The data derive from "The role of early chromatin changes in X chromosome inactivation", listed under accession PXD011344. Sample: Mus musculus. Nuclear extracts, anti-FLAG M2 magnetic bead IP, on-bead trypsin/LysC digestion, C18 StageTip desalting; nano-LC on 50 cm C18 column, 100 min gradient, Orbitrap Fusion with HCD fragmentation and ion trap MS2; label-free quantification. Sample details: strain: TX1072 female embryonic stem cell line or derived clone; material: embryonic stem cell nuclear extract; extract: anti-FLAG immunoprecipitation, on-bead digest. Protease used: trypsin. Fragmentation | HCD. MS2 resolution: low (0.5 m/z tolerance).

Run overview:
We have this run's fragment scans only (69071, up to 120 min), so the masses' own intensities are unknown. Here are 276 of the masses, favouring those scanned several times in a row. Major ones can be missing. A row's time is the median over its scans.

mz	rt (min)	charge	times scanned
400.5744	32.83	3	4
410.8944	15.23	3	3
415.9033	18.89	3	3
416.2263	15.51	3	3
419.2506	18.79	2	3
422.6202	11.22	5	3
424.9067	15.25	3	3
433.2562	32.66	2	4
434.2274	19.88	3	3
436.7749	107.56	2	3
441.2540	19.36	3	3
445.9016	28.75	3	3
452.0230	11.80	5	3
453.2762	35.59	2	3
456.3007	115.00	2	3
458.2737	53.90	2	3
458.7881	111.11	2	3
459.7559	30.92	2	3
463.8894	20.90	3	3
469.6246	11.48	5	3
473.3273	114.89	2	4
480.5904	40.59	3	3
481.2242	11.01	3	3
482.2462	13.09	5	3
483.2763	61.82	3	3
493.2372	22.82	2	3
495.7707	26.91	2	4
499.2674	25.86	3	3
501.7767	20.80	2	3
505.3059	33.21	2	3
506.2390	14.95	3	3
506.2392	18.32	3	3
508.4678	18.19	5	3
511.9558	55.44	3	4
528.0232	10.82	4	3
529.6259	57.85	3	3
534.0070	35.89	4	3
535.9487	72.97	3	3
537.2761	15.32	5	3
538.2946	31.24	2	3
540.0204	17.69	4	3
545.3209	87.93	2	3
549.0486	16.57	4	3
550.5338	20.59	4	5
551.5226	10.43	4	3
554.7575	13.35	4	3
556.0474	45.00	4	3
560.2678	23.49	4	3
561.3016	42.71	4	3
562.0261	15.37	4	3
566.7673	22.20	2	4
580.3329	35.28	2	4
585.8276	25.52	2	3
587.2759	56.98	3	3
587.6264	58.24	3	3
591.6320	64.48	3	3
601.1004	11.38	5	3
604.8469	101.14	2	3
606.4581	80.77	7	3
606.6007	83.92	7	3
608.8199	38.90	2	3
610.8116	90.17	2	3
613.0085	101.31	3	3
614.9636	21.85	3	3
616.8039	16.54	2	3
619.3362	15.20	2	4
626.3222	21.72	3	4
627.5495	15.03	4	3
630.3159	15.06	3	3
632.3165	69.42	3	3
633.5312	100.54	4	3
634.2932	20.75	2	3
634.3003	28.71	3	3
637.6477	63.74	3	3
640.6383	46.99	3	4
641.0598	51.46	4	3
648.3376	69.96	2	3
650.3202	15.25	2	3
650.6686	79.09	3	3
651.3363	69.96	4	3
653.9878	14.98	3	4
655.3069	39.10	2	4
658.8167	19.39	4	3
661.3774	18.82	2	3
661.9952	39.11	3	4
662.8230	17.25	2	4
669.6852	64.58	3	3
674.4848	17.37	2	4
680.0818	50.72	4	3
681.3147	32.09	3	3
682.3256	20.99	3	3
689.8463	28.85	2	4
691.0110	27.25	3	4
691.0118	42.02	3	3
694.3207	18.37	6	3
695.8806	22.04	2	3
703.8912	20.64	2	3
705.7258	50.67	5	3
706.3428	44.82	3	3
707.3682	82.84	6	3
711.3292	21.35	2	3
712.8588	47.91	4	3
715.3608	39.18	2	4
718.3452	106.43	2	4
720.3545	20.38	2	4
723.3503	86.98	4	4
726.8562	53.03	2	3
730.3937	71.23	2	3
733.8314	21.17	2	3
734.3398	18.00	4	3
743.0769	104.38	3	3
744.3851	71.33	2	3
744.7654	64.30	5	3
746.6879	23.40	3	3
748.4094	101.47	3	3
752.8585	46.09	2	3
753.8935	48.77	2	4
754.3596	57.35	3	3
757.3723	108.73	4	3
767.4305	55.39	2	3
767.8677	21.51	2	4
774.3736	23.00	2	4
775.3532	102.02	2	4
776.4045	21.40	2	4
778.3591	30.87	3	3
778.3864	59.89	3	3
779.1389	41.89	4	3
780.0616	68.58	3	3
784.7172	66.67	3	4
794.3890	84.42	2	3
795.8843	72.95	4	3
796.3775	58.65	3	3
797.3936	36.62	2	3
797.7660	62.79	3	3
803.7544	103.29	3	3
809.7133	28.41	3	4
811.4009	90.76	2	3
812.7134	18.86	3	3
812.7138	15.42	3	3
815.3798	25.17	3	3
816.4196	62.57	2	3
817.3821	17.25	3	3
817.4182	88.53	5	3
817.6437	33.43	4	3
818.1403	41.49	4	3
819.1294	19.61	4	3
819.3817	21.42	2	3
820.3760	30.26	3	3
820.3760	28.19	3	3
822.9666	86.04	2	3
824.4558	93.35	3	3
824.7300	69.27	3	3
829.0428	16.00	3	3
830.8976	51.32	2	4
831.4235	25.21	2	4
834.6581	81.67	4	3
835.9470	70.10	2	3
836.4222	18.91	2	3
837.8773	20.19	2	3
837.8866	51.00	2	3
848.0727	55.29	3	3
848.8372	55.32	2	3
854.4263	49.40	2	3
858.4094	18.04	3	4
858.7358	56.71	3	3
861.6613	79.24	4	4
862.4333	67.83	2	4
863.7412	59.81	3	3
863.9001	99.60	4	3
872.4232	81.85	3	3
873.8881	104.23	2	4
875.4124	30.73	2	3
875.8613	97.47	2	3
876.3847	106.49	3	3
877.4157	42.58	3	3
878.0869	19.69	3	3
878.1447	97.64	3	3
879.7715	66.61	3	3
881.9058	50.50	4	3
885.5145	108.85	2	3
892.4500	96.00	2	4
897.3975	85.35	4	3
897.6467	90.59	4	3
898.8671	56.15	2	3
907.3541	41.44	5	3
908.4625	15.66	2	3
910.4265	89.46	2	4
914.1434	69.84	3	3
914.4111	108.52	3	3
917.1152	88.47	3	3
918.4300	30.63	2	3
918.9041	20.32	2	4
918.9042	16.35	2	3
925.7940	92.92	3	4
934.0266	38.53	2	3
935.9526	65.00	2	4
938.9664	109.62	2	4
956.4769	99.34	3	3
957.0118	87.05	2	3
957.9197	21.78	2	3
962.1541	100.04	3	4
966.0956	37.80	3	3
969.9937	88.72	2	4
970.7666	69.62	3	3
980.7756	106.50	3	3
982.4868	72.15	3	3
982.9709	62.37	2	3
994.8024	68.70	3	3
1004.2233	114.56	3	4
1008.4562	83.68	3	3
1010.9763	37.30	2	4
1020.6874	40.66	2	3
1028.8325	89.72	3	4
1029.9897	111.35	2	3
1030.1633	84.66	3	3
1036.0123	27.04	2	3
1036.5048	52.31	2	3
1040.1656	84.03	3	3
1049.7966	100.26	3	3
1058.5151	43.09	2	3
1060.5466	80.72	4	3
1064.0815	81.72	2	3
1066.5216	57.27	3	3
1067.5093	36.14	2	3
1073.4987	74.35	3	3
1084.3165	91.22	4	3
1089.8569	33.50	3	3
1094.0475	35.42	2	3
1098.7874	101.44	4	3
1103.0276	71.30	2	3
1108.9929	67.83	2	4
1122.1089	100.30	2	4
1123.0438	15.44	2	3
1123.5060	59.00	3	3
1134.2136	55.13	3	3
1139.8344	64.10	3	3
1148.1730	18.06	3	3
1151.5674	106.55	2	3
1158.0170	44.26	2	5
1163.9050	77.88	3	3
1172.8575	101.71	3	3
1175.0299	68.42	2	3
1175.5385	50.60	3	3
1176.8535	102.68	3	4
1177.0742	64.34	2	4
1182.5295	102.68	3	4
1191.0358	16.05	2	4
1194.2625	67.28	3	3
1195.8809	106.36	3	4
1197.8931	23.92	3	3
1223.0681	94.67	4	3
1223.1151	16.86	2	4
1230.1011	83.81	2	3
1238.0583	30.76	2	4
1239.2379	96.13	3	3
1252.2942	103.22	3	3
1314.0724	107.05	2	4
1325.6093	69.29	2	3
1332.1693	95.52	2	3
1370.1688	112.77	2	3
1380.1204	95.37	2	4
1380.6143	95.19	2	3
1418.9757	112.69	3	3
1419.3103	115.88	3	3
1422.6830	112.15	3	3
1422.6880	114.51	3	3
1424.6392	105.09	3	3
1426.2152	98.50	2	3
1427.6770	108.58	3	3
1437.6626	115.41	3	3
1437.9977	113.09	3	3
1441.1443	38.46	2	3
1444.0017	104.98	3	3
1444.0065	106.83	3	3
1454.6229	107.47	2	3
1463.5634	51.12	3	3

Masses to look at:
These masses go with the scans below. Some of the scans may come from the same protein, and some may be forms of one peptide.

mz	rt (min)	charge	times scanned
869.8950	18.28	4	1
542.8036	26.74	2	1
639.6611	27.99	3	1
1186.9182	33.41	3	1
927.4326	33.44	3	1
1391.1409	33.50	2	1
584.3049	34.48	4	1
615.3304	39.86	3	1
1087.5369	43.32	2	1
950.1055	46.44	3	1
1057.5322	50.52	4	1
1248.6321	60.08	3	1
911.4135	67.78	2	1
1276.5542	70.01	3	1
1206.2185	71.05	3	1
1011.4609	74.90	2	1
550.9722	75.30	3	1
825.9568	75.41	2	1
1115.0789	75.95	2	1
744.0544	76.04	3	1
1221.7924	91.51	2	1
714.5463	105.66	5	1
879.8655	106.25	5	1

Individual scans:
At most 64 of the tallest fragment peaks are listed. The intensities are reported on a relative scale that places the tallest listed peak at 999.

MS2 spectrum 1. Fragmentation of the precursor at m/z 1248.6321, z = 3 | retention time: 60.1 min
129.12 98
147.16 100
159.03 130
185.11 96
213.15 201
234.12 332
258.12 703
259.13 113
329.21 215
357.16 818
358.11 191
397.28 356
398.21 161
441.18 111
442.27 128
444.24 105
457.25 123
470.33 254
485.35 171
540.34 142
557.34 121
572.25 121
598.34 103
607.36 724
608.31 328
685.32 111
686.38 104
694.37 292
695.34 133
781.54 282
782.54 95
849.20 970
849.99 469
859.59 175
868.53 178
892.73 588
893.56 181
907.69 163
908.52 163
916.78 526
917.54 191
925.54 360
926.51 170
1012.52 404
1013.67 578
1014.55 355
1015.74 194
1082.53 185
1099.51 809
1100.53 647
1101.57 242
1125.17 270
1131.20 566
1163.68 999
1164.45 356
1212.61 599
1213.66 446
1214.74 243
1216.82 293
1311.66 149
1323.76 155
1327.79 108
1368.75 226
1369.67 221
Leading candidate: SAVVISNPHATLTQQGNLESPSGSGVLSSGSSSPLYSK (confident, 99%)
Protein: Neuron navigator 2 (Nav2, V9GXT3)
Matched peaks:
* 129.12 = y1-H2O
* 147.16 = y1
* 159.03 = b2
* 234.12 = y2
* 258.12 = b3
* 329.21 = a4
* 357.16 = b4
* 358.11 = b4 iso1
* 397.28 = y3
* 442.27 = a5
* 470.33 = b5
* 557.34 = b6
* 607.36 = y5
* 608.31 = y5 iso1
* 694.37 = y6
* 695.34 = y6 iso1
* 781.54 = y7
* 782.54 = y7 iso1
* 849.20 = y18²⁺
* 868.53 = y8
* 892.73 = y19²⁺
* 916.78 = b18²⁺
* 925.54 = y9
* 926.51 = y9 iso1
* 1012.52 = y10
* 1013.67 = y21²⁺
* 1082.53 = y11-NH3
* 1099.51 = y11
* 1100.53 = y11 iso1
* 1212.61 = y12
* 1213.66 = y12 iso1
* 1311.66 = y13
* 1368.75 = y14
* 1369.67 = y14 iso1

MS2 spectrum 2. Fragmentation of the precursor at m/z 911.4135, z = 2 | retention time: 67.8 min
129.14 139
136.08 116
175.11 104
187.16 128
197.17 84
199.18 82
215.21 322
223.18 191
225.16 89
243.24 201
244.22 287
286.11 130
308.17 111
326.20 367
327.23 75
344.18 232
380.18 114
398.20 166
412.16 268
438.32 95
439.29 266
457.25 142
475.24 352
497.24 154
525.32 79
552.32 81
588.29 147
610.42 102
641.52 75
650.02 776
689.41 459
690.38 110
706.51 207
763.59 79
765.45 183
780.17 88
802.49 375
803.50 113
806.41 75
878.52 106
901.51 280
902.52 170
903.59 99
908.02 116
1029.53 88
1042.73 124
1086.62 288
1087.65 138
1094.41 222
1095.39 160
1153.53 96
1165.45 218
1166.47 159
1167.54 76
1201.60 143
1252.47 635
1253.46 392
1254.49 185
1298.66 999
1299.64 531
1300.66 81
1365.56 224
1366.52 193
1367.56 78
Leading candidate: ELTLLSACNAD[Dehydrated]SCQM[Oxidation]PK (unlikely, 35%); ELTLLSACNADS[Dehydrated]CQM[Oxidation]PK (unlikely, 30%); other (unlikely, 35%)
The fragments leave the site open.
Protein: Ubiquitin carboxyl-terminal hydrolase 53 (Usp53, P15975), if the peptide is right
Matched peaks (top candidate):
* 129.14 = y1-H2O
* 215.21 = a2
* 225.16 = b2-H2O
* 243.24 = b2
* 244.22 = y2
* 326.20 = b3-H2O
* 344.18 = b3
* 439.29 = b4-H2O
* 457.25 = b4
* 552.32 = b5-H2O
* 806.41 = y7
* 1094.41 = y10
* 1095.39 = y10 iso1
* 1165.45 = y11
* 1166.47 = y11 iso1
* 1252.47 = y12
* 1253.46 = y12 iso1
* 1365.56 = y13
* 1366.52 = y13 iso1

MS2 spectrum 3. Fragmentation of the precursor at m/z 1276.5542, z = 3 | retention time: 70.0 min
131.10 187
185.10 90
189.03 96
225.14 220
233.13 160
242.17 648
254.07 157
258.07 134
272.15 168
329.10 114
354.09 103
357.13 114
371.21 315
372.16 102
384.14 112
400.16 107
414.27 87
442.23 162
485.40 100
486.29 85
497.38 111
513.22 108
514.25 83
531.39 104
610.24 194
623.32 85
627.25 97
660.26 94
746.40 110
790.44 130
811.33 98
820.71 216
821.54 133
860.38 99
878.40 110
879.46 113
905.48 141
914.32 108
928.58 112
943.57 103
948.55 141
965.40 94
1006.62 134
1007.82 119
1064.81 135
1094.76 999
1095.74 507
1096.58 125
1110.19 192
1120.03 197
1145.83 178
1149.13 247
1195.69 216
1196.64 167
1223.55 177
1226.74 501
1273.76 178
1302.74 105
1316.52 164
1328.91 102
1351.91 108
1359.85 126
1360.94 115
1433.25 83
Leading candidate: LQEAANYSSPQSYDSDSNSNSHHDDILDSSLESTL with an M+1 precursor (possible, 55%); other (possible, 45%)
Protein: Neuron navigator 2 (Nav2, V9GXT3), if the peptide is right
Matched peaks:
* 225.14 = b2-NH3
* 233.13 = y2
* 242.17 = b2
* 354.09 = b3-NH3
* 371.21 = b3
* 372.16 = b3 iso1
* 414.27 = a4
* 442.23 = b4
* 513.22 = b5
* 610.24 = b6-NH3
* 627.25 = b6
* 790.44 = b7
* 860.38 = b8-NH3
* 1226.74 = b34-H2O³⁺

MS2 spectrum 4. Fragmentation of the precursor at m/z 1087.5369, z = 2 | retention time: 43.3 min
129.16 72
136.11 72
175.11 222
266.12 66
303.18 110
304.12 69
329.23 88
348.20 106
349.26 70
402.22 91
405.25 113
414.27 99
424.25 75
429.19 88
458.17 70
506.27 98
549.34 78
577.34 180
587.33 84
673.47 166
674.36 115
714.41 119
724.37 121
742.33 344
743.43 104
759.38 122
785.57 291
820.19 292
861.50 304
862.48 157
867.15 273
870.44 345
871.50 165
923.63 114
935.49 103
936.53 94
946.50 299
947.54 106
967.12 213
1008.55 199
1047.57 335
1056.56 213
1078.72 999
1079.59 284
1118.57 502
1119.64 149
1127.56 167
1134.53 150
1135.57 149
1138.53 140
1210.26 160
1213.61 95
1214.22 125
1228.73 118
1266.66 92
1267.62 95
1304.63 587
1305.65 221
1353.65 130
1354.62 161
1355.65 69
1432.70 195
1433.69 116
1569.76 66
Leading candidate: GPSSIYHQWATGSEGTLVQR (confident, 99%)
Protein: Gem-associated protein 5 (Gemin5, Q8BX17)
Matched peaks:
* 136.11 = imm Y
* 175.11 = y1
* 303.18 = y2
* 329.23 = b4
* 402.22 = y3
* 414.27 = a5
* 424.25 = b5-H2O
* 577.34 = a6
* 587.33 = b6-H2O
* 673.47 = y6
* 714.41 = a7
* 724.37 = b7-H2O
* 742.33 = b7
* 743.43 = b7 iso1
* 785.57 = y14²⁺
* 867.15 = y15²⁺
* 870.44 = b8
* 923.63 = y16²⁺
* 946.50 = y9
* 947.54 = y9 iso1
* 967.12 = y17²⁺
* 1047.57 = y10
* 1056.56 = b9
* 1078.72 = precursor-H2O²⁺
* 1118.57 = y11
* 1119.64 = y11 iso1
* 1127.56 = b10
* 1267.62 = b12-H2O
* 1304.63 = y12
* 1305.65 = y12 iso1
* 1354.62 = b13-H2O
* 1432.70 = y13
* 1433.69 = y13 iso1
* 1569.76 = y14

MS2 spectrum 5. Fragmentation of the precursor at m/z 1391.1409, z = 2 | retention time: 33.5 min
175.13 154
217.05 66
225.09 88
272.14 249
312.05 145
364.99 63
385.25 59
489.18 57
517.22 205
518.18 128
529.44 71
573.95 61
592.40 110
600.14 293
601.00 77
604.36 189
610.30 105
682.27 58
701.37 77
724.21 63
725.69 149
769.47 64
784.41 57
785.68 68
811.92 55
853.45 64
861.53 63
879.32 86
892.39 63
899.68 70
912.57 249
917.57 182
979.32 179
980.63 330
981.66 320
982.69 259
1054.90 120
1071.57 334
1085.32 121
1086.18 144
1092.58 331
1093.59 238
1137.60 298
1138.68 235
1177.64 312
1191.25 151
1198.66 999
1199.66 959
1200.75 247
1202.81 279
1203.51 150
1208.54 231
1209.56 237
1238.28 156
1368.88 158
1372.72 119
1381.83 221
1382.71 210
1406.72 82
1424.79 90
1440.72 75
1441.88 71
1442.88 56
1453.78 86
Leading candidate: SHSAGGLQDTATNSPFSSGSSVTSPSGTR with an M+1 precursor (probable, 90%)
Protein: Neuron navigator 2 (Nav2, V9GXT3)
Matched peaks:
* 175.13 = y1
* 225.09 = b2
* 312.05 = b3
* 364.99 = b4-H2O
* 517.22 = y5
* 592.40 = b7-H2O
* 604.36 = y6
* 610.30 = b7
* 853.45 = b9
* 1086.18 = y22²⁺
* 1209.56 = y13
* 1381.83 = precursor-H2O²⁺
* 1406.72 = b15-H2O
* 1424.79 = b15
* 1453.78 = y15

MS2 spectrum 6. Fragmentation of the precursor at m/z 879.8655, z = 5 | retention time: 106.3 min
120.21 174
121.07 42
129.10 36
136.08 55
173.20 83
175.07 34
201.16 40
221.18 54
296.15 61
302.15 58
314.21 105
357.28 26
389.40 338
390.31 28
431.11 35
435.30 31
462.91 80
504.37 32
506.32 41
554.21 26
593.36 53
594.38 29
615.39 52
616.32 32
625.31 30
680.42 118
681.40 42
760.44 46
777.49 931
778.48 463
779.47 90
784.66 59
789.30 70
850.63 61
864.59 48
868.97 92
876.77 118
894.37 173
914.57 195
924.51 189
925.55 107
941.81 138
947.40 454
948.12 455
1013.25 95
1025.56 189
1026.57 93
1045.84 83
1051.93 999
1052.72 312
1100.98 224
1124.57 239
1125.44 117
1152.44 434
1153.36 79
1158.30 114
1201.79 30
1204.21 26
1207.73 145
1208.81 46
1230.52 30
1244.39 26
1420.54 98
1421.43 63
Leading candidate: SLSDTIEKLKDEVLKETVTQRPGATVPTDFATFPSSAFLR (confident, 98%)
Protein: Dynactin subunit 1 (Dctn1, O08788)
Matched peaks:
* 120.21 = imm F
* 173.20 = a2
* 175.07 = y1
* 201.16 = b2
* 389.40 = y7²⁺
* 435.30 = y3
* 462.91 = y8²⁺
* 504.37 = b5
* 506.32 = y4
* 593.36 = y5
* 680.42 = y6
* 681.40 = y6 iso1
* 760.44 = y7-NH3
* 777.49 = y7
* 778.48 = y7 iso1
* 914.57 = y17²⁺ or b25³⁺
* 924.51 = y8
* 925.55 = y8 iso1
* 947.40 = b26³⁺
* 1013.25 = y28³⁺ or b28³⁺
* 1025.56 = y9
* 1026.57 = y9 iso1
* 1051.93 = b29³⁺
* 1100.98 = b30³⁺
* 1124.57 = b31³⁺ or y21-H2O²⁺
* 1158.30 = b32³⁺
* 1207.73 = b21²⁺
* 1230.52 = b11
* 1420.54 = b26²⁺

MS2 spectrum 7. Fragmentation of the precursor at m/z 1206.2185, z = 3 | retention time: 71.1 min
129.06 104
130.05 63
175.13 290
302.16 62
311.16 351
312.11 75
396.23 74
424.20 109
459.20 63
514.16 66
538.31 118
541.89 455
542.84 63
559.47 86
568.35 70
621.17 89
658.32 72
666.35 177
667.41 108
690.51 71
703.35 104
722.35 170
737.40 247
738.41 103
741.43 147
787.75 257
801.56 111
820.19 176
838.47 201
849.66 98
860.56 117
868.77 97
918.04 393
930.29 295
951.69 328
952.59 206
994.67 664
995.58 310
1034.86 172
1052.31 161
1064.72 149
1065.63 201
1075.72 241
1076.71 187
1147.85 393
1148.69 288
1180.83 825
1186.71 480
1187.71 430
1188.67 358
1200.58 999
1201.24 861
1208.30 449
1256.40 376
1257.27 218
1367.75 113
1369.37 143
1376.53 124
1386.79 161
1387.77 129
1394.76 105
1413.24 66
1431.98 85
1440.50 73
Leading candidate: [Gln->pyro-Glu]-QAQLNQAEFEDQEDETRVQYEGFRPGMYVR (confident, 99%)
Protein: MKIAA0187 protein (Bms1, Q6ZQH0)
Matched peaks:
* 175.13 = y1
* 311.16 = b3
* 396.23 = a4
* 424.20 = b4
* 538.31 = b5
* 541.89 = y9²⁺
* 568.35 = y4
* 666.35 = b6
* 722.35 = y6
* 737.40 = b7
* 738.41 = b7 iso1
* 787.75 = y19³⁺
* 801.56 = y13²⁺
* 838.47 = a8
* 860.56 = y7-H2O
* 868.77 = y21³⁺
* 918.04 = y22³⁺
* 930.29 = y15²⁺ or b16²⁺
* 994.67 = y16²⁺
* 1052.31 = y17²⁺
* 1065.63 = y9-NH3 or y26³⁺
* 1180.83 = y19²⁺
* 1200.58 = precursor-H2O³⁺
* 1376.53 = y22²⁺
* 1440.50 = y23²⁺

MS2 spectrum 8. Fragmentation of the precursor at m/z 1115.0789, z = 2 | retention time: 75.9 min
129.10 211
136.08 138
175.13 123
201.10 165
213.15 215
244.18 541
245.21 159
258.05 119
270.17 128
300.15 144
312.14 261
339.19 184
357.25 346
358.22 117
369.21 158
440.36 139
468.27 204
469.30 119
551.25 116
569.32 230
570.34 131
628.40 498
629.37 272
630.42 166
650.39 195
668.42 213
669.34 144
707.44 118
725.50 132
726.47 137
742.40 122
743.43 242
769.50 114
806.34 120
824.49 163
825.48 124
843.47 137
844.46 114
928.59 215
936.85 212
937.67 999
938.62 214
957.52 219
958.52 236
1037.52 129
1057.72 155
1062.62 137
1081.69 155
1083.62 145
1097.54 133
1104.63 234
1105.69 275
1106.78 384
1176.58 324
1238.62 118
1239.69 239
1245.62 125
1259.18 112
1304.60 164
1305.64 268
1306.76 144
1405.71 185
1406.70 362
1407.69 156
Leading candidate: VGLSPDVGVTEAFNTNPSSLPK (confident, 99%)
Protein: Ubiquitin carboxyl-terminal hydrolase 53 (Usp53, P15975)
Matched peaks:
* 129.10 = a2 or y1-H2O
* 244.18 = y2
* 270.17 = b3
* 339.19 = b4-H2O
* 357.25 = y3 or b4
* 551.25 = b6-H2O
* 569.32 = b6
* 628.40 = y6
* 629.37 = y6 iso1
* 650.39 = b7-H2O
* 668.42 = b7
* 707.44 = b8-H2O
* 725.50 = b8
* 742.40 = y7
* 824.49 = b9
* 843.47 = y8
* 957.52 = y9
* 1104.63 = y10
* 1304.60 = y12
* 1405.71 = y13

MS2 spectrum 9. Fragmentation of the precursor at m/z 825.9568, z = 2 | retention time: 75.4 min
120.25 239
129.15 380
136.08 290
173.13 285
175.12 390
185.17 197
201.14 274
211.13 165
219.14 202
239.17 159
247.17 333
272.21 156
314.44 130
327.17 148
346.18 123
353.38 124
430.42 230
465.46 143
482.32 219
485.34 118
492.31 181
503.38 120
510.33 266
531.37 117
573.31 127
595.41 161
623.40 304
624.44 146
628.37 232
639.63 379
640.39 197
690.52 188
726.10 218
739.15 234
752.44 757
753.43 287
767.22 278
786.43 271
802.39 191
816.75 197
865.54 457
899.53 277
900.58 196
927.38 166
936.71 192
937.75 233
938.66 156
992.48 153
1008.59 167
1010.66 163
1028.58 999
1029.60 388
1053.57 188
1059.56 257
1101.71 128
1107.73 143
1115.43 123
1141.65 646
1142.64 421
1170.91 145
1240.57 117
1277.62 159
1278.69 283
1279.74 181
Leading candidate: SLATHLYLPGLFYR (confident, 99%)
Protein: Ubiquitin carboxyl-terminal hydrolase 53 (Usp53, P15975)
Matched peaks:
* 120.25 = imm F
* 136.08 = imm Y
* 173.13 = a2
* 175.12 = y1
* 201.14 = b2
* 272.21 = b3
* 482.32 = a5
* 485.34 = y3
* 492.31 = b5-H2O
* 510.33 = b5
* 595.41 = a6
* 623.40 = b6
* 624.44 = b6 iso1
* 639.63 = y10²⁺
* 690.52 = y11²⁺
* 726.10 = y12²⁺
* 752.44 = y6
* 753.43 = y6 iso1
* 786.43 = b7
* 865.54 = y7
* 899.53 = b8
* 900.58 = b8 iso1
* 1028.58 = y8
* 1029.60 = y8 iso1
* 1053.57 = b10
* 1141.65 = y9
* 1142.64 = y9 iso1
* 1278.69 = y10
* 1279.74 = y10 iso1

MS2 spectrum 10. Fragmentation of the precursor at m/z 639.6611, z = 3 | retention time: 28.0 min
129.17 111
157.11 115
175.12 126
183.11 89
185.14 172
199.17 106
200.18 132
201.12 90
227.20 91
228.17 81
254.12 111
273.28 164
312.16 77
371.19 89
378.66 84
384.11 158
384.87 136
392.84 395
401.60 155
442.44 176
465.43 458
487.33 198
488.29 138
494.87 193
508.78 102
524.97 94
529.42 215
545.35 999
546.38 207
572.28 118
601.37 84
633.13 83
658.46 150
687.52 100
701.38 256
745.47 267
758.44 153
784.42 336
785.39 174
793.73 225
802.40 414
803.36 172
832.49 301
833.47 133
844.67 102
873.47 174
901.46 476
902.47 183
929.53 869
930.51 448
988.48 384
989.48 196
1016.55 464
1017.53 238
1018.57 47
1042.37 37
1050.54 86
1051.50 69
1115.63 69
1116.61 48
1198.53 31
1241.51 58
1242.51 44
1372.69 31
Leading candidate: RVDSNETVSPSSLPSSVR (confident, 99%)
Protein: Ubiquitin carboxyl-terminal hydrolase 53 (Usp53, P15975)
Matched peaks:
* 129.17 = a1
* 157.11 = y1-H2O
* 175.12 = y1
* 273.28 = y5²⁺
* 371.19 = b3
* 465.43 = y9²⁺
* 494.87 = b9²⁺
* 508.78 = y10²⁺
* 545.35 = y5
* 546.38 = y5 iso1
* 572.28 = b5
* 658.46 = y6
* 701.38 = b6
* 745.47 = y7
* 784.42 = b7-H2O
* 802.40 = b7
* 803.36 = b7 iso1
* 832.49 = y8
* 833.47 = y8 iso1
* 873.47 = a8
* 901.46 = b8
* 902.47 = b8 iso1
* 929.53 = y9
* 930.51 = y9 iso1
* 988.48 = b9
* 989.48 = b9 iso1
* 1016.55 = y10
* 1017.53 = y10 iso1
* 1115.63 = y11
* 1116.61 = y11 iso1
* 1241.51 = b12-H2O
* 1242.51 = b12-H2O iso1
* 1372.69 = b13

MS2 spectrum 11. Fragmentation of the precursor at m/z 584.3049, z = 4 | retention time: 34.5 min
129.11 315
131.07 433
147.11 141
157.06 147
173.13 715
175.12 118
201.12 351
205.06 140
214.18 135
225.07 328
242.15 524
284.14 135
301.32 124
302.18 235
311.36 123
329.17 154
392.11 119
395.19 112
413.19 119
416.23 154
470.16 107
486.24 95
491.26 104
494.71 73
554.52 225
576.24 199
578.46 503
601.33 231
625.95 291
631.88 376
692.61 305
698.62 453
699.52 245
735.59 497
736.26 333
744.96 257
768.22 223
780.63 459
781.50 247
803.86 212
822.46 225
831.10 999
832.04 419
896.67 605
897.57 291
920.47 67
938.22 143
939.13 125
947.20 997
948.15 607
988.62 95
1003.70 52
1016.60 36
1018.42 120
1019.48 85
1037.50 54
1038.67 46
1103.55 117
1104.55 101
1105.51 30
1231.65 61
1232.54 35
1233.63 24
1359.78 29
Leading candidate: LQSLTMTAEQKDSELNELRK (confident, 99%)
Protein: Neuron navigator 2 (Nav2, V9GXT3)
Matched peaks:
* 129.11 = y1-H2O
* 147.11 = y1
* 214.18 = a2
* 225.07 = b2-NH3
* 242.15 = b2
* 301.32 = a3
* 329.17 = b3
* 416.23 = y3
* 494.71 = y8²⁺
* 554.52 = y14³⁺
* 631.88 = y16³⁺
* 698.62 = y18³⁺
* 744.96 = y12²⁺
* 780.63 = y13²⁺
* 831.10 = y14²⁺
* 896.67 = y15²⁺
* 947.20 = y16²⁺
* 988.62 = y8
* 1003.70 = y17²⁺
* 1016.60 = b18²⁺
* 1103.55 = y9 or b10
* 1359.78 = y11

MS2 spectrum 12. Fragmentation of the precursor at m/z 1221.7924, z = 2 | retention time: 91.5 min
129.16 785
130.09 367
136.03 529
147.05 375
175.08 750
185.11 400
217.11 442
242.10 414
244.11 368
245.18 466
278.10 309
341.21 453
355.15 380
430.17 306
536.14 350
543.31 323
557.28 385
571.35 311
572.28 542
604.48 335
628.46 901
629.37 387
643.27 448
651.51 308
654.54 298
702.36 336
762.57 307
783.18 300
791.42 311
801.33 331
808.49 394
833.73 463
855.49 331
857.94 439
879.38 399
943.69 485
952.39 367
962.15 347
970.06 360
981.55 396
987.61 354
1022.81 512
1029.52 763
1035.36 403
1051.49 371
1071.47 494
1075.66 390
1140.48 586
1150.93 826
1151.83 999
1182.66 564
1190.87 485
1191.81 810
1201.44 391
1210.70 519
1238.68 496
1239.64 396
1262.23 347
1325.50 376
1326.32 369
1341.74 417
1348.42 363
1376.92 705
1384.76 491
Leading candidate: KIVVWLDLLKPIVKQIRRPK (unlikely, 30%); other (likely, 70%)
Protein: FERM, ARHGEF and pleckstrin domain-containing protein 1 (Farp1, F8VPU2), if the peptide is right
Matched peaks:
* 129.16 = y1-H2O
* 147.05 = y1
* 242.10 = b2
* 244.11 = y2
* 341.21 = b3
* 651.51 = y5-H2O

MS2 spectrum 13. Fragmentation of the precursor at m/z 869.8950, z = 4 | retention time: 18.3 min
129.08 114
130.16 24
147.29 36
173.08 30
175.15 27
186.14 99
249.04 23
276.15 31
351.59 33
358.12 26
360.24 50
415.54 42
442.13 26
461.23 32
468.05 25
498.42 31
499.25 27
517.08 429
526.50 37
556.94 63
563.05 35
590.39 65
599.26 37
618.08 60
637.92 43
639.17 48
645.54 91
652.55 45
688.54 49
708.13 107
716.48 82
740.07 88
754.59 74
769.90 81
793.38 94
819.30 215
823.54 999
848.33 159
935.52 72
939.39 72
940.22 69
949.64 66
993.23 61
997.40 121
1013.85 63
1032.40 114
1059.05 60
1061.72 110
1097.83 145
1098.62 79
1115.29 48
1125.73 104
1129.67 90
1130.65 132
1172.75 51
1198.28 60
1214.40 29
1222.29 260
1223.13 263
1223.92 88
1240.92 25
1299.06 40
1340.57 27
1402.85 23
Leading candidate: GKPGPDTQSEDIEEEEVKEETDPSEEESARK with an M+2 precursor (probable, 90%)
Protein: MKIAA0187 protein (Bms1, Q6ZQH0)
Matched peaks:
* 129.08 = y1-H2O
* 186.14 = b2
* 360.24 = y6²⁺
* 461.23 = y4
* 517.08 = y9²⁺
* 590.39 = y5
* 848.33 = y7
* 935.52 = y8
* 997.40 = b10
* 1032.40 = y9
* 1125.73 = y19²⁺
* 1222.29 = b22²⁺

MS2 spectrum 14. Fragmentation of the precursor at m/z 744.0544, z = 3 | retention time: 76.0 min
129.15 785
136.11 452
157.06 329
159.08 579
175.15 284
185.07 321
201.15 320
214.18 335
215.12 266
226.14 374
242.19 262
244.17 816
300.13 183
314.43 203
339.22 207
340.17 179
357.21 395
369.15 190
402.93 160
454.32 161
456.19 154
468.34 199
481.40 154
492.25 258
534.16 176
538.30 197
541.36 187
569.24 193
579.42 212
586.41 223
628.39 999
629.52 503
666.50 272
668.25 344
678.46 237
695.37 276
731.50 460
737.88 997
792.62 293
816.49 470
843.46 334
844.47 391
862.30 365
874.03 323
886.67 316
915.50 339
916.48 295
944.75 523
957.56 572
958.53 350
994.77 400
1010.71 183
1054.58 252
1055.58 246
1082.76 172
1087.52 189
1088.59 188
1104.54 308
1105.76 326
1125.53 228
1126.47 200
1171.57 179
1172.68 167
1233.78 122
Leading candidate: VGLSPDVGVTEAFNTNPSSLPK with an M+1 precursor (confident, 98%)
Protein: Ubiquitin carboxyl-terminal hydrolase 53 (Usp53, P15975)
Matched peaks:
* 129.15 = a2 or y1-H2O
* 157.06 = b2
* 226.14 = y2-H2O
* 242.19 = a3
* 244.17 = y2
* 339.22 = b4-H2O or y3-H2O
* 357.21 = y3 or b4
* 454.32 = b5
* 569.24 = b6
* 579.42 = y11-H2O²⁺
* 628.39 = y6
* 629.52 = y6 iso1
* 668.25 = b7
* 737.88 = precursor-H2O³⁺
* 792.62 = b16-H2O²⁺
* 843.46 = y8
* 957.56 = y9
* 958.53 = y9 iso1
* 1054.58 = b11
* 1087.52 = y10-NH3
* 1104.54 = y10
* 1125.53 = b12
* 1126.47 = b12 iso1

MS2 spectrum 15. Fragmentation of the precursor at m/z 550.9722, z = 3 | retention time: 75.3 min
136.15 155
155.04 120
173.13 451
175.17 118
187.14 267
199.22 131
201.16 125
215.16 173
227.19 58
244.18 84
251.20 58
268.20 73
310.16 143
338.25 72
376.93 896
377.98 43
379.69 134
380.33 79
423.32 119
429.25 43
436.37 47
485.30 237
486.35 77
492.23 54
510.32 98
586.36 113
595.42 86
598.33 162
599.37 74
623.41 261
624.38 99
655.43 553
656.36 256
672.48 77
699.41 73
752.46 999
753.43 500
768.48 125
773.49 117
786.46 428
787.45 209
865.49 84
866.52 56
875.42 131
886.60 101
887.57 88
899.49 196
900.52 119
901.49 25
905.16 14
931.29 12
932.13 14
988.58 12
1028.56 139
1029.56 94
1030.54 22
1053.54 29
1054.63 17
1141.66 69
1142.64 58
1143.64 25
Same neutral mass as scan 9, at another charge and at about the same time. The peaks in common include scan 9's b8, b10, y1, y3, y6, y7, y8 and y9.
Leading candidate: SLATHLYLPGLFYR (confident, 99%)
Protein: Ubiquitin carboxyl-terminal hydrolase 53 (Usp53, P15975)
Matched peaks:
* 136.15 = imm Y
* 173.13 = a2
* 175.17 = y1
* 187.14 = b4²⁺
* 201.16 = b2
* 244.18 = a3
* 338.25 = y2
* 376.93 = y6²⁺
* 485.30 = y3
* 486.35 = y3 iso1
* 492.23 = b5-H2O
* 510.32 = b5
* 595.42 = a6
* 598.33 = y4
* 599.37 = y4 iso1
* 623.41 = b6
* 624.38 = b6 iso1
* 655.43 = y5
* 656.36 = y5 iso1
* 752.46 = y6
* 753.43 = y6 iso1
* 768.48 = b7-H2O
* 773.49 = y13-H2O²⁺
* 786.46 = b7
* 787.45 = b7 iso1
* 865.49 = y7
* 866.52 = y7 iso1
* 899.49 = b8
* 900.52 = b8 iso1
* 1028.56 = y8
* 1029.56 = y8 iso1
* 1053.54 = b10
* 1054.63 = b10 iso1
* 1141.66 = y9
* 1142.64 = y9 iso1

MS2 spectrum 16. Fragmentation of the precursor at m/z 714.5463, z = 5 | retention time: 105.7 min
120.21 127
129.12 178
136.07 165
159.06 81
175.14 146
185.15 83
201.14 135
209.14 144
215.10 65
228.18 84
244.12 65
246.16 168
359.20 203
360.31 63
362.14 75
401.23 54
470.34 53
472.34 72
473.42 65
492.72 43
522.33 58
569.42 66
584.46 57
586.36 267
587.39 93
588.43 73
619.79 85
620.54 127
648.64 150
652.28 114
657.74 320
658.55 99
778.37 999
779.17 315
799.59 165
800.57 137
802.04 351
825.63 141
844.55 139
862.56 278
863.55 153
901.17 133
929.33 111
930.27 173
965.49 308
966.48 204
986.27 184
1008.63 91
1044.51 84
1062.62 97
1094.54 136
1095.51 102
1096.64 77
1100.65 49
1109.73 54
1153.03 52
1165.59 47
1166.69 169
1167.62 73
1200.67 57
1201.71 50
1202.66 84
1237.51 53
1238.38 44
Leading candidate: HALAESFKDEQRFQLGLMDDAAECFENILAR with an M+1 precursor (probable, 85%); other (unlikely, 15%)
Protein: Ubiquitin carboxyl-terminal hydrolase 53 (Usp53, P15975)
Matched peaks:
* 120.21 = imm F
* 175.14 = y1
* 209.14 = b2
* 228.18 = y2-H2O
* 246.16 = y2
* 359.20 = y3
* 360.31 = y3 iso1
* 472.34 = y4
* 522.33 = b5
* 569.42 = y5-NH3
* 586.36 = y5
* 587.39 = y5 iso1
* 657.74 = b17³⁺
* 778.37 = b20³⁺
* 799.59 = y14²⁺
* 802.04 = b21³⁺
* 825.63 = b22³⁺
* 844.55 = b14²⁺ or y7-H2O
* 862.56 = y7
* 863.55 = y7 iso1
* 901.17 = b15²⁺
* 929.33 = b16²⁺
* 965.49 = y8
* 966.48 = y8 iso1
* 986.27 = b17²⁺
* 1094.54 = y9
* 1095.51 = y9 iso1
* 1165.59 = y10
* 1166.69 = b20²⁺
* 1237.51 = b22²⁺

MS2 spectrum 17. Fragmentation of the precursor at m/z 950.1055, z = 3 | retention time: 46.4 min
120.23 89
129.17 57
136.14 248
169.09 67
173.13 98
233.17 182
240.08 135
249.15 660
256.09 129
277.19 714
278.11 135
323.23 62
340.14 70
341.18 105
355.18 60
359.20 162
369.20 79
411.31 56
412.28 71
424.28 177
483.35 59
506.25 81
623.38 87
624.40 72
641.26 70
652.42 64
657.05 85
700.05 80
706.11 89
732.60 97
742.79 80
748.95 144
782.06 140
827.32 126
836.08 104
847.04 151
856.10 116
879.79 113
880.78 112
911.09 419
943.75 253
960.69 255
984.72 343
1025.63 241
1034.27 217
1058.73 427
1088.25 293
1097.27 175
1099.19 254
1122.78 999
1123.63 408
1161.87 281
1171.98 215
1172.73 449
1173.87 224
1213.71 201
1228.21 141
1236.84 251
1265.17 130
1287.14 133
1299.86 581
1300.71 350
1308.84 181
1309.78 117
Leading candidate: LYFPESSGHHSNNSLSQTEQVEGSIT (confident, 99%)
Protein: Ubiquitin carboxyl-terminal hydrolase 53 (Usp53, P15975)
Matched peaks:
* 136.14 = imm Y
* 233.17 = y2
* 249.15 = a2
* 277.19 = b2
* 359.20 = y4-H2O
* 369.20 = b6²⁺
* 424.28 = b3
* 506.25 = y5
* 657.05 = y18³⁺ or b18-H2O³⁺
* 706.11 = b19³⁺
* 748.95 = b20³⁺
* 782.06 = b21³⁺
* 836.08 = b15²⁺
* 879.79 = b16²⁺
* 943.75 = b17²⁺
* 984.72 = y18²⁺
* 1058.73 = b19²⁺
* 1122.78 = b20²⁺
* 1171.98 = b21²⁺
* 1236.84 = b22²⁺
* 1265.17 = b23²⁺
* 1299.86 = b24-H2O²⁺
* 1308.84 = b24²⁺

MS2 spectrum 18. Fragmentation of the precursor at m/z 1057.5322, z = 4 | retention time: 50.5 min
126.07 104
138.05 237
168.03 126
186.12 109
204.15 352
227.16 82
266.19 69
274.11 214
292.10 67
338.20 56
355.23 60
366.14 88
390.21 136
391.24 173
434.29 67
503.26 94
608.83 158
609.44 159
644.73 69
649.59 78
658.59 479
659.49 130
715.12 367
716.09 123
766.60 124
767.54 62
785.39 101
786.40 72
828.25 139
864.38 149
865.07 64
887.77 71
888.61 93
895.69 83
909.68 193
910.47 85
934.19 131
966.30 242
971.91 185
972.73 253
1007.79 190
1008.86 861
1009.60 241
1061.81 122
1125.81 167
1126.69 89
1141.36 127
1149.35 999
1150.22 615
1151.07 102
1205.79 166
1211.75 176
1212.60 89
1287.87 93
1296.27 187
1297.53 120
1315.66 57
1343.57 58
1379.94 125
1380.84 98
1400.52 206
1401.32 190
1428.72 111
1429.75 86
Leading candidate: SLHTASPSHGIQVLPEYLPADAPAPDQTDSSGQKKPDPFK (probable, 90%)
Protein: Membrane-associated guanylate kinase, WW and PDZ domain-containing protein 1 (Magi1, Q6RHR9)
Matched peaks:
* 338.20 = b3
* 366.14 = y6²⁺
* 391.24 = y3
* 608.83 = b12²⁺
* 658.59 = b13²⁺
* 715.12 = b14²⁺
* 766.60 = y22³⁺
* 828.25 = b16²⁺
* 887.77 = y16²⁺
* 909.68 = b17²⁺
* 966.30 = b18²⁺
* 971.91 = y18²⁺ or y27³⁺
* 1007.79 = y19²⁺
* 1149.35 = y22²⁺
* 1205.79 = y23²⁺
* 1297.53 = y37³⁺ or b13-H2O
* 1400.52 = y26²⁺
* 1428.72 = b14
* 1429.75 = b14 iso1

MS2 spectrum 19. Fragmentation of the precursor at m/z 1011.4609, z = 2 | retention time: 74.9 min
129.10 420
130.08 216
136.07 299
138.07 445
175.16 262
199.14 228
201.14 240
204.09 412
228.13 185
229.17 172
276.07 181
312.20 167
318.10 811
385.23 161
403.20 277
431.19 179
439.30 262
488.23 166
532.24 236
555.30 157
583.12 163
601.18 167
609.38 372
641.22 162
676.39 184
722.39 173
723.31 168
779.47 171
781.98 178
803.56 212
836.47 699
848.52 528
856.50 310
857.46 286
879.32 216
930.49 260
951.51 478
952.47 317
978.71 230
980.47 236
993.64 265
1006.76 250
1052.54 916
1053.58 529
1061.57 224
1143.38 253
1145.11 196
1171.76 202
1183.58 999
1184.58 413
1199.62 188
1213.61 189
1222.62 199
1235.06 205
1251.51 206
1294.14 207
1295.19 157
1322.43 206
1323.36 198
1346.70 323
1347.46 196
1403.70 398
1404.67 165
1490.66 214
Leading candidate: SDDITSGYMTDGGLGLYTR (confident, 99%)
Protein: Neuron navigator 2 (Nav2, V9GXT3)
Matched peaks:
* 136.07 = imm Y
* 175.16 = y1
* 276.07 = y2
* 318.10 = b3
* 403.20 = a4
* 431.19 = b4
* 439.30 = y3
* 532.24 = b5
* 601.18 = b6-H2O
* 609.38 = y5
* 676.39 = b7
* 722.39 = y6
* 779.47 = y7
* 836.47 = y8
* 951.51 = y9
* 952.47 = y9 iso1
* 1052.54 = y10
* 1053.58 = y10 iso1
* 1183.58 = y11
* 1184.58 = y11 iso1
* 1346.70 = y12
* 1403.70 = y13
* 1404.67 = y13 iso1
* 1490.66 = y14

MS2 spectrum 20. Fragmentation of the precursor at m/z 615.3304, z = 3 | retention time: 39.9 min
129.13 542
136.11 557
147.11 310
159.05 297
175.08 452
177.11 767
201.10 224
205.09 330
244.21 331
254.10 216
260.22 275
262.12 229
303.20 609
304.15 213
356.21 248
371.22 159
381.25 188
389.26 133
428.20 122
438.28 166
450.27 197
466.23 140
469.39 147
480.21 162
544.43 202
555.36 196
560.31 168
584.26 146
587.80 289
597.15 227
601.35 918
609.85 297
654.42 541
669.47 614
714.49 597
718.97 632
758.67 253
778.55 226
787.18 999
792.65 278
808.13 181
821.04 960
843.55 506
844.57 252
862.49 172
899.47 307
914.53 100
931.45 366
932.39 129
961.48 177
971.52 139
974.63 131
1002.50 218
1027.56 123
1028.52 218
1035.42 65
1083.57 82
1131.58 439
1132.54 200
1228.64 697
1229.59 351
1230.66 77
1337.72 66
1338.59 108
Leading candidate: ASLGSSLPGLVNQTDKEK (confident, 99%)
Protein: Neuron navigator 2 (Nav2, V9GXT3)
Matched peaks:
* 129.13 = y1-H2O
* 147.11 = y1
* 159.05 = b2
* 244.21 = a3
* 254.10 = b3-H2O
* 260.22 = y4²⁺
* 654.42 = b14-H2O²⁺
* 758.67 = y14²⁺
* 787.18 = y15²⁺
* 843.55 = y16²⁺
* 862.49 = y7
* 961.48 = y8
* 1131.58 = y10
* 1132.54 = y10 iso1
* 1228.64 = y11
* 1229.59 = y11 iso1

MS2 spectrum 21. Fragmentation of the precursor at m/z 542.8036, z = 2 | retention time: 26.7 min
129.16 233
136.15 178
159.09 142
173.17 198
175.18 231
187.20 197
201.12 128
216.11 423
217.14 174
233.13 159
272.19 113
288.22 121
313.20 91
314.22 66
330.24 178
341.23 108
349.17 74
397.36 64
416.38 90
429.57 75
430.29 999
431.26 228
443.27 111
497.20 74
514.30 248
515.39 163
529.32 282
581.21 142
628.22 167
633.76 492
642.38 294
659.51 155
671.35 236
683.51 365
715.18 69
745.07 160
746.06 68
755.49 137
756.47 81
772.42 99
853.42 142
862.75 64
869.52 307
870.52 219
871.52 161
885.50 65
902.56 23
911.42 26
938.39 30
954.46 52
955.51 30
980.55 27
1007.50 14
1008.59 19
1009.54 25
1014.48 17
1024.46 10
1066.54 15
Leading candidate: SQNLLVPGEK (confident, 99%)
Protein: Ubiquitin carboxyl-terminal hydrolase 53 (Usp53, P15975)
Matched peaks:
* 129.16 = y1-H2O
* 216.11 = b2
* 313.20 = b3-NH3
* 330.24 = b3
* 430.29 = y4
* 431.26 = y4 iso1
* 443.27 = b4
* 529.32 = y5
* 642.38 = y6
* 755.49 = y7
* 756.47 = y7 iso1
* 869.52 = y8
* 870.52 = y8 iso1
* 938.39 = b9
* 980.55 = y9-NH3

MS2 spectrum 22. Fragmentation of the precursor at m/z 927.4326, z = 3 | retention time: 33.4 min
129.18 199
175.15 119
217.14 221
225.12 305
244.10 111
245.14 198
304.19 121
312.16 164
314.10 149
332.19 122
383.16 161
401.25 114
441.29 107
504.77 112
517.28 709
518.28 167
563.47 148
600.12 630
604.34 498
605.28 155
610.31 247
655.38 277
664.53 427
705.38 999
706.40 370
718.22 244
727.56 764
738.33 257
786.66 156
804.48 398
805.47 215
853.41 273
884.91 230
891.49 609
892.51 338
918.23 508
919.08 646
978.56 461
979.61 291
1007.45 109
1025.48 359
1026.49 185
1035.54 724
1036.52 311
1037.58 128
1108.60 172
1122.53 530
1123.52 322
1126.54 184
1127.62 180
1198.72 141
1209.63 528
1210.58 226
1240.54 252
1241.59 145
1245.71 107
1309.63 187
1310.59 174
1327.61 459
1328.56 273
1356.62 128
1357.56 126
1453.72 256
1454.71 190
Leading candidate: SHSAGGLQDTATNSPFSSGSSVTSPSGTR (confident, 99%)
Protein: Neuron navigator 2 (Nav2, V9GXT3)
Matched peaks:
* 175.15 = y1
* 225.12 = b2
* 312.16 = b3
* 383.16 = b4
* 517.28 = y5
* 518.28 = y5 iso1
* 604.34 = y6
* 605.28 = y6 iso1
* 610.31 = b7
* 655.38 = b14-H2O²⁺
* 664.53 = b14²⁺
* 705.38 = y7
* 706.40 = y7 iso1
* 727.56 = y15²⁺
* 738.33 = b8
* 786.66 = b16²⁺
* 804.48 = y8
* 805.47 = y8 iso1
* 853.41 = b9
* 891.49 = y9
* 892.51 = y9 iso1
* 978.56 = y10
* 979.61 = y10 iso1
* 1007.45 = b11-H2O
* 1025.48 = b11
* 1026.49 = b11 iso1
* 1035.54 = y11
* 1036.52 = y11 iso1
* 1108.60 = b12-H2O
* 1122.53 = y12
* 1123.52 = y12 iso1
* 1126.54 = b12
* 1209.63 = y13
* 1210.58 = y13 iso1
* 1240.54 = b13
* 1241.59 = b13 iso1
* 1309.63 = b14-H2O
* 1310.59 = b14-H2O iso1
* 1327.61 = b14
* 1328.56 = b14 iso1
* 1356.62 = y14
* 1357.56 = y14 iso1
* 1453.72 = y15
* 1454.71 = y15 iso1

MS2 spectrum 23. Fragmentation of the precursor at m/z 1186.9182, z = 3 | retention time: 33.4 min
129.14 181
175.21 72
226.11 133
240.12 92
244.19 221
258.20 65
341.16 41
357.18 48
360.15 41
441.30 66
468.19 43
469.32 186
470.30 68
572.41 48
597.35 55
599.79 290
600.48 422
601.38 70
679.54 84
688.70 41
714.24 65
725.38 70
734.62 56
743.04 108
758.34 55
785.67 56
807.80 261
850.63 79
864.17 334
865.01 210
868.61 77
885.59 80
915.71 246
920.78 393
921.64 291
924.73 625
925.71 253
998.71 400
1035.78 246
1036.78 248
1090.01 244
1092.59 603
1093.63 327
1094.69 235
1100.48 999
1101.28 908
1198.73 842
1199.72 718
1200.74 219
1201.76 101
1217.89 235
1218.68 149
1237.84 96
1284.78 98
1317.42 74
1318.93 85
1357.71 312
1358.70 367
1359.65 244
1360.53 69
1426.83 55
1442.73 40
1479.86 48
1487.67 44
Leading candidate: none found

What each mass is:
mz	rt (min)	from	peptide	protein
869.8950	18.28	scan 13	GKPGPDTQSEDIEEEEVKEETDPSEEESARK with an M+2 precursor	Bms1
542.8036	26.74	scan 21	SQNLLVPGEK	Usp53
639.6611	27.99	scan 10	RVDSNETVSPSSLPSSVR	Usp53
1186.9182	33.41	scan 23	not assigned	-
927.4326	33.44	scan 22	SHSAGGLQDTATNSPFSSGSSVTSPSGTR	Nav2
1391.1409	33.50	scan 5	SHSAGGLQDTATNSPFSSGSSVTSPSGTR with an M+1 precursor	Nav2
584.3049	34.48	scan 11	LQSLTMTAEQKDSELNELRK	Nav2
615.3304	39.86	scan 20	ASLGSSLPGLVNQTDKEK	Nav2
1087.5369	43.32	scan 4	GPSSIYHQWATGSEGTLVQR	Gemin5
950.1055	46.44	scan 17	LYFPESSGHHSNNSLSQTEQVEGSIT	Usp53
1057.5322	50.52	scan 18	SLHTASPSHGIQVLPEYLPADAPAPDQTDSSGQKKPDPFK	Magi1
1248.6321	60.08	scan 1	SAVVISNPHATLTQQGNLESPSGSGVLSSGSSSPLYSK	Nav2
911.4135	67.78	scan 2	ELTLLSACNAD[Dehydrated]SCQM[Oxidation]PK (only a guess)	Usp53, if the peptide is right
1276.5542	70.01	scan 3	LQEAANYSSPQSYDSDSNSNSHHDDILDSSLESTL with an M+1 precursor (uncertain)	Nav2, if the peptide is right
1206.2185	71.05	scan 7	[Gln->pyro-Glu]-QAQLNQAEFEDQEDETRVQYEGFRPGMYVR	Bms1
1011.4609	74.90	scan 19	SDDITSGYMTDGGLGLYTR	Nav2
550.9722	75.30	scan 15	SLATHLYLPGLFYR	Usp53
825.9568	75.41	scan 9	SLATHLYLPGLFYR	Usp53
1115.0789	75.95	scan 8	VGLSPDVGVTEAFNTNPSSLPK	Usp53
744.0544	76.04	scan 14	VGLSPDVGVTEAFNTNPSSLPK with an M+1 precursor	Usp53
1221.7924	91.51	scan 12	KIVVWLDLLKPIVKQIRRPK (only a guess)	Farp1, if the peptide is right
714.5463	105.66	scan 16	HALAESFKDEQRFQLGLMDDAAECFENILAR with an M+1 precursor	Usp53
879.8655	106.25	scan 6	SLSDTIEKLKDEVLKETVTQRPGATVPTDFATFPSSAFLR	Dctn1

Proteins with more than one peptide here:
- Scans 1, 5, 11, 19, 20 and 22: 5 peptides of Neuron navigator 2 (Nav2, V9GXT3). These scans cover residues 820-838, 1180-1197, 1263-1300, 1452-1480 and 1618-1637 of its 2371 residues. Scan 3 may belong here too.
- Scans 7 and 13: 2 peptides of MKIAA0187 protein (Bms1, Q6ZQH0). These scans cover residues 800-830 and 865-894 of its 1287 residues.
- Scans 8, 9, 10, 14, 15, 16, 17 and 21: 6 peptides of Ubiquitin carboxyl-terminal hydrolase 53 (Usp53, P15975). These scans cover residues 100-130, 265-278, 535-544, 846-863, 937-958 and 1044-1069 of its 1069 residues. Scan 2 may belong here too.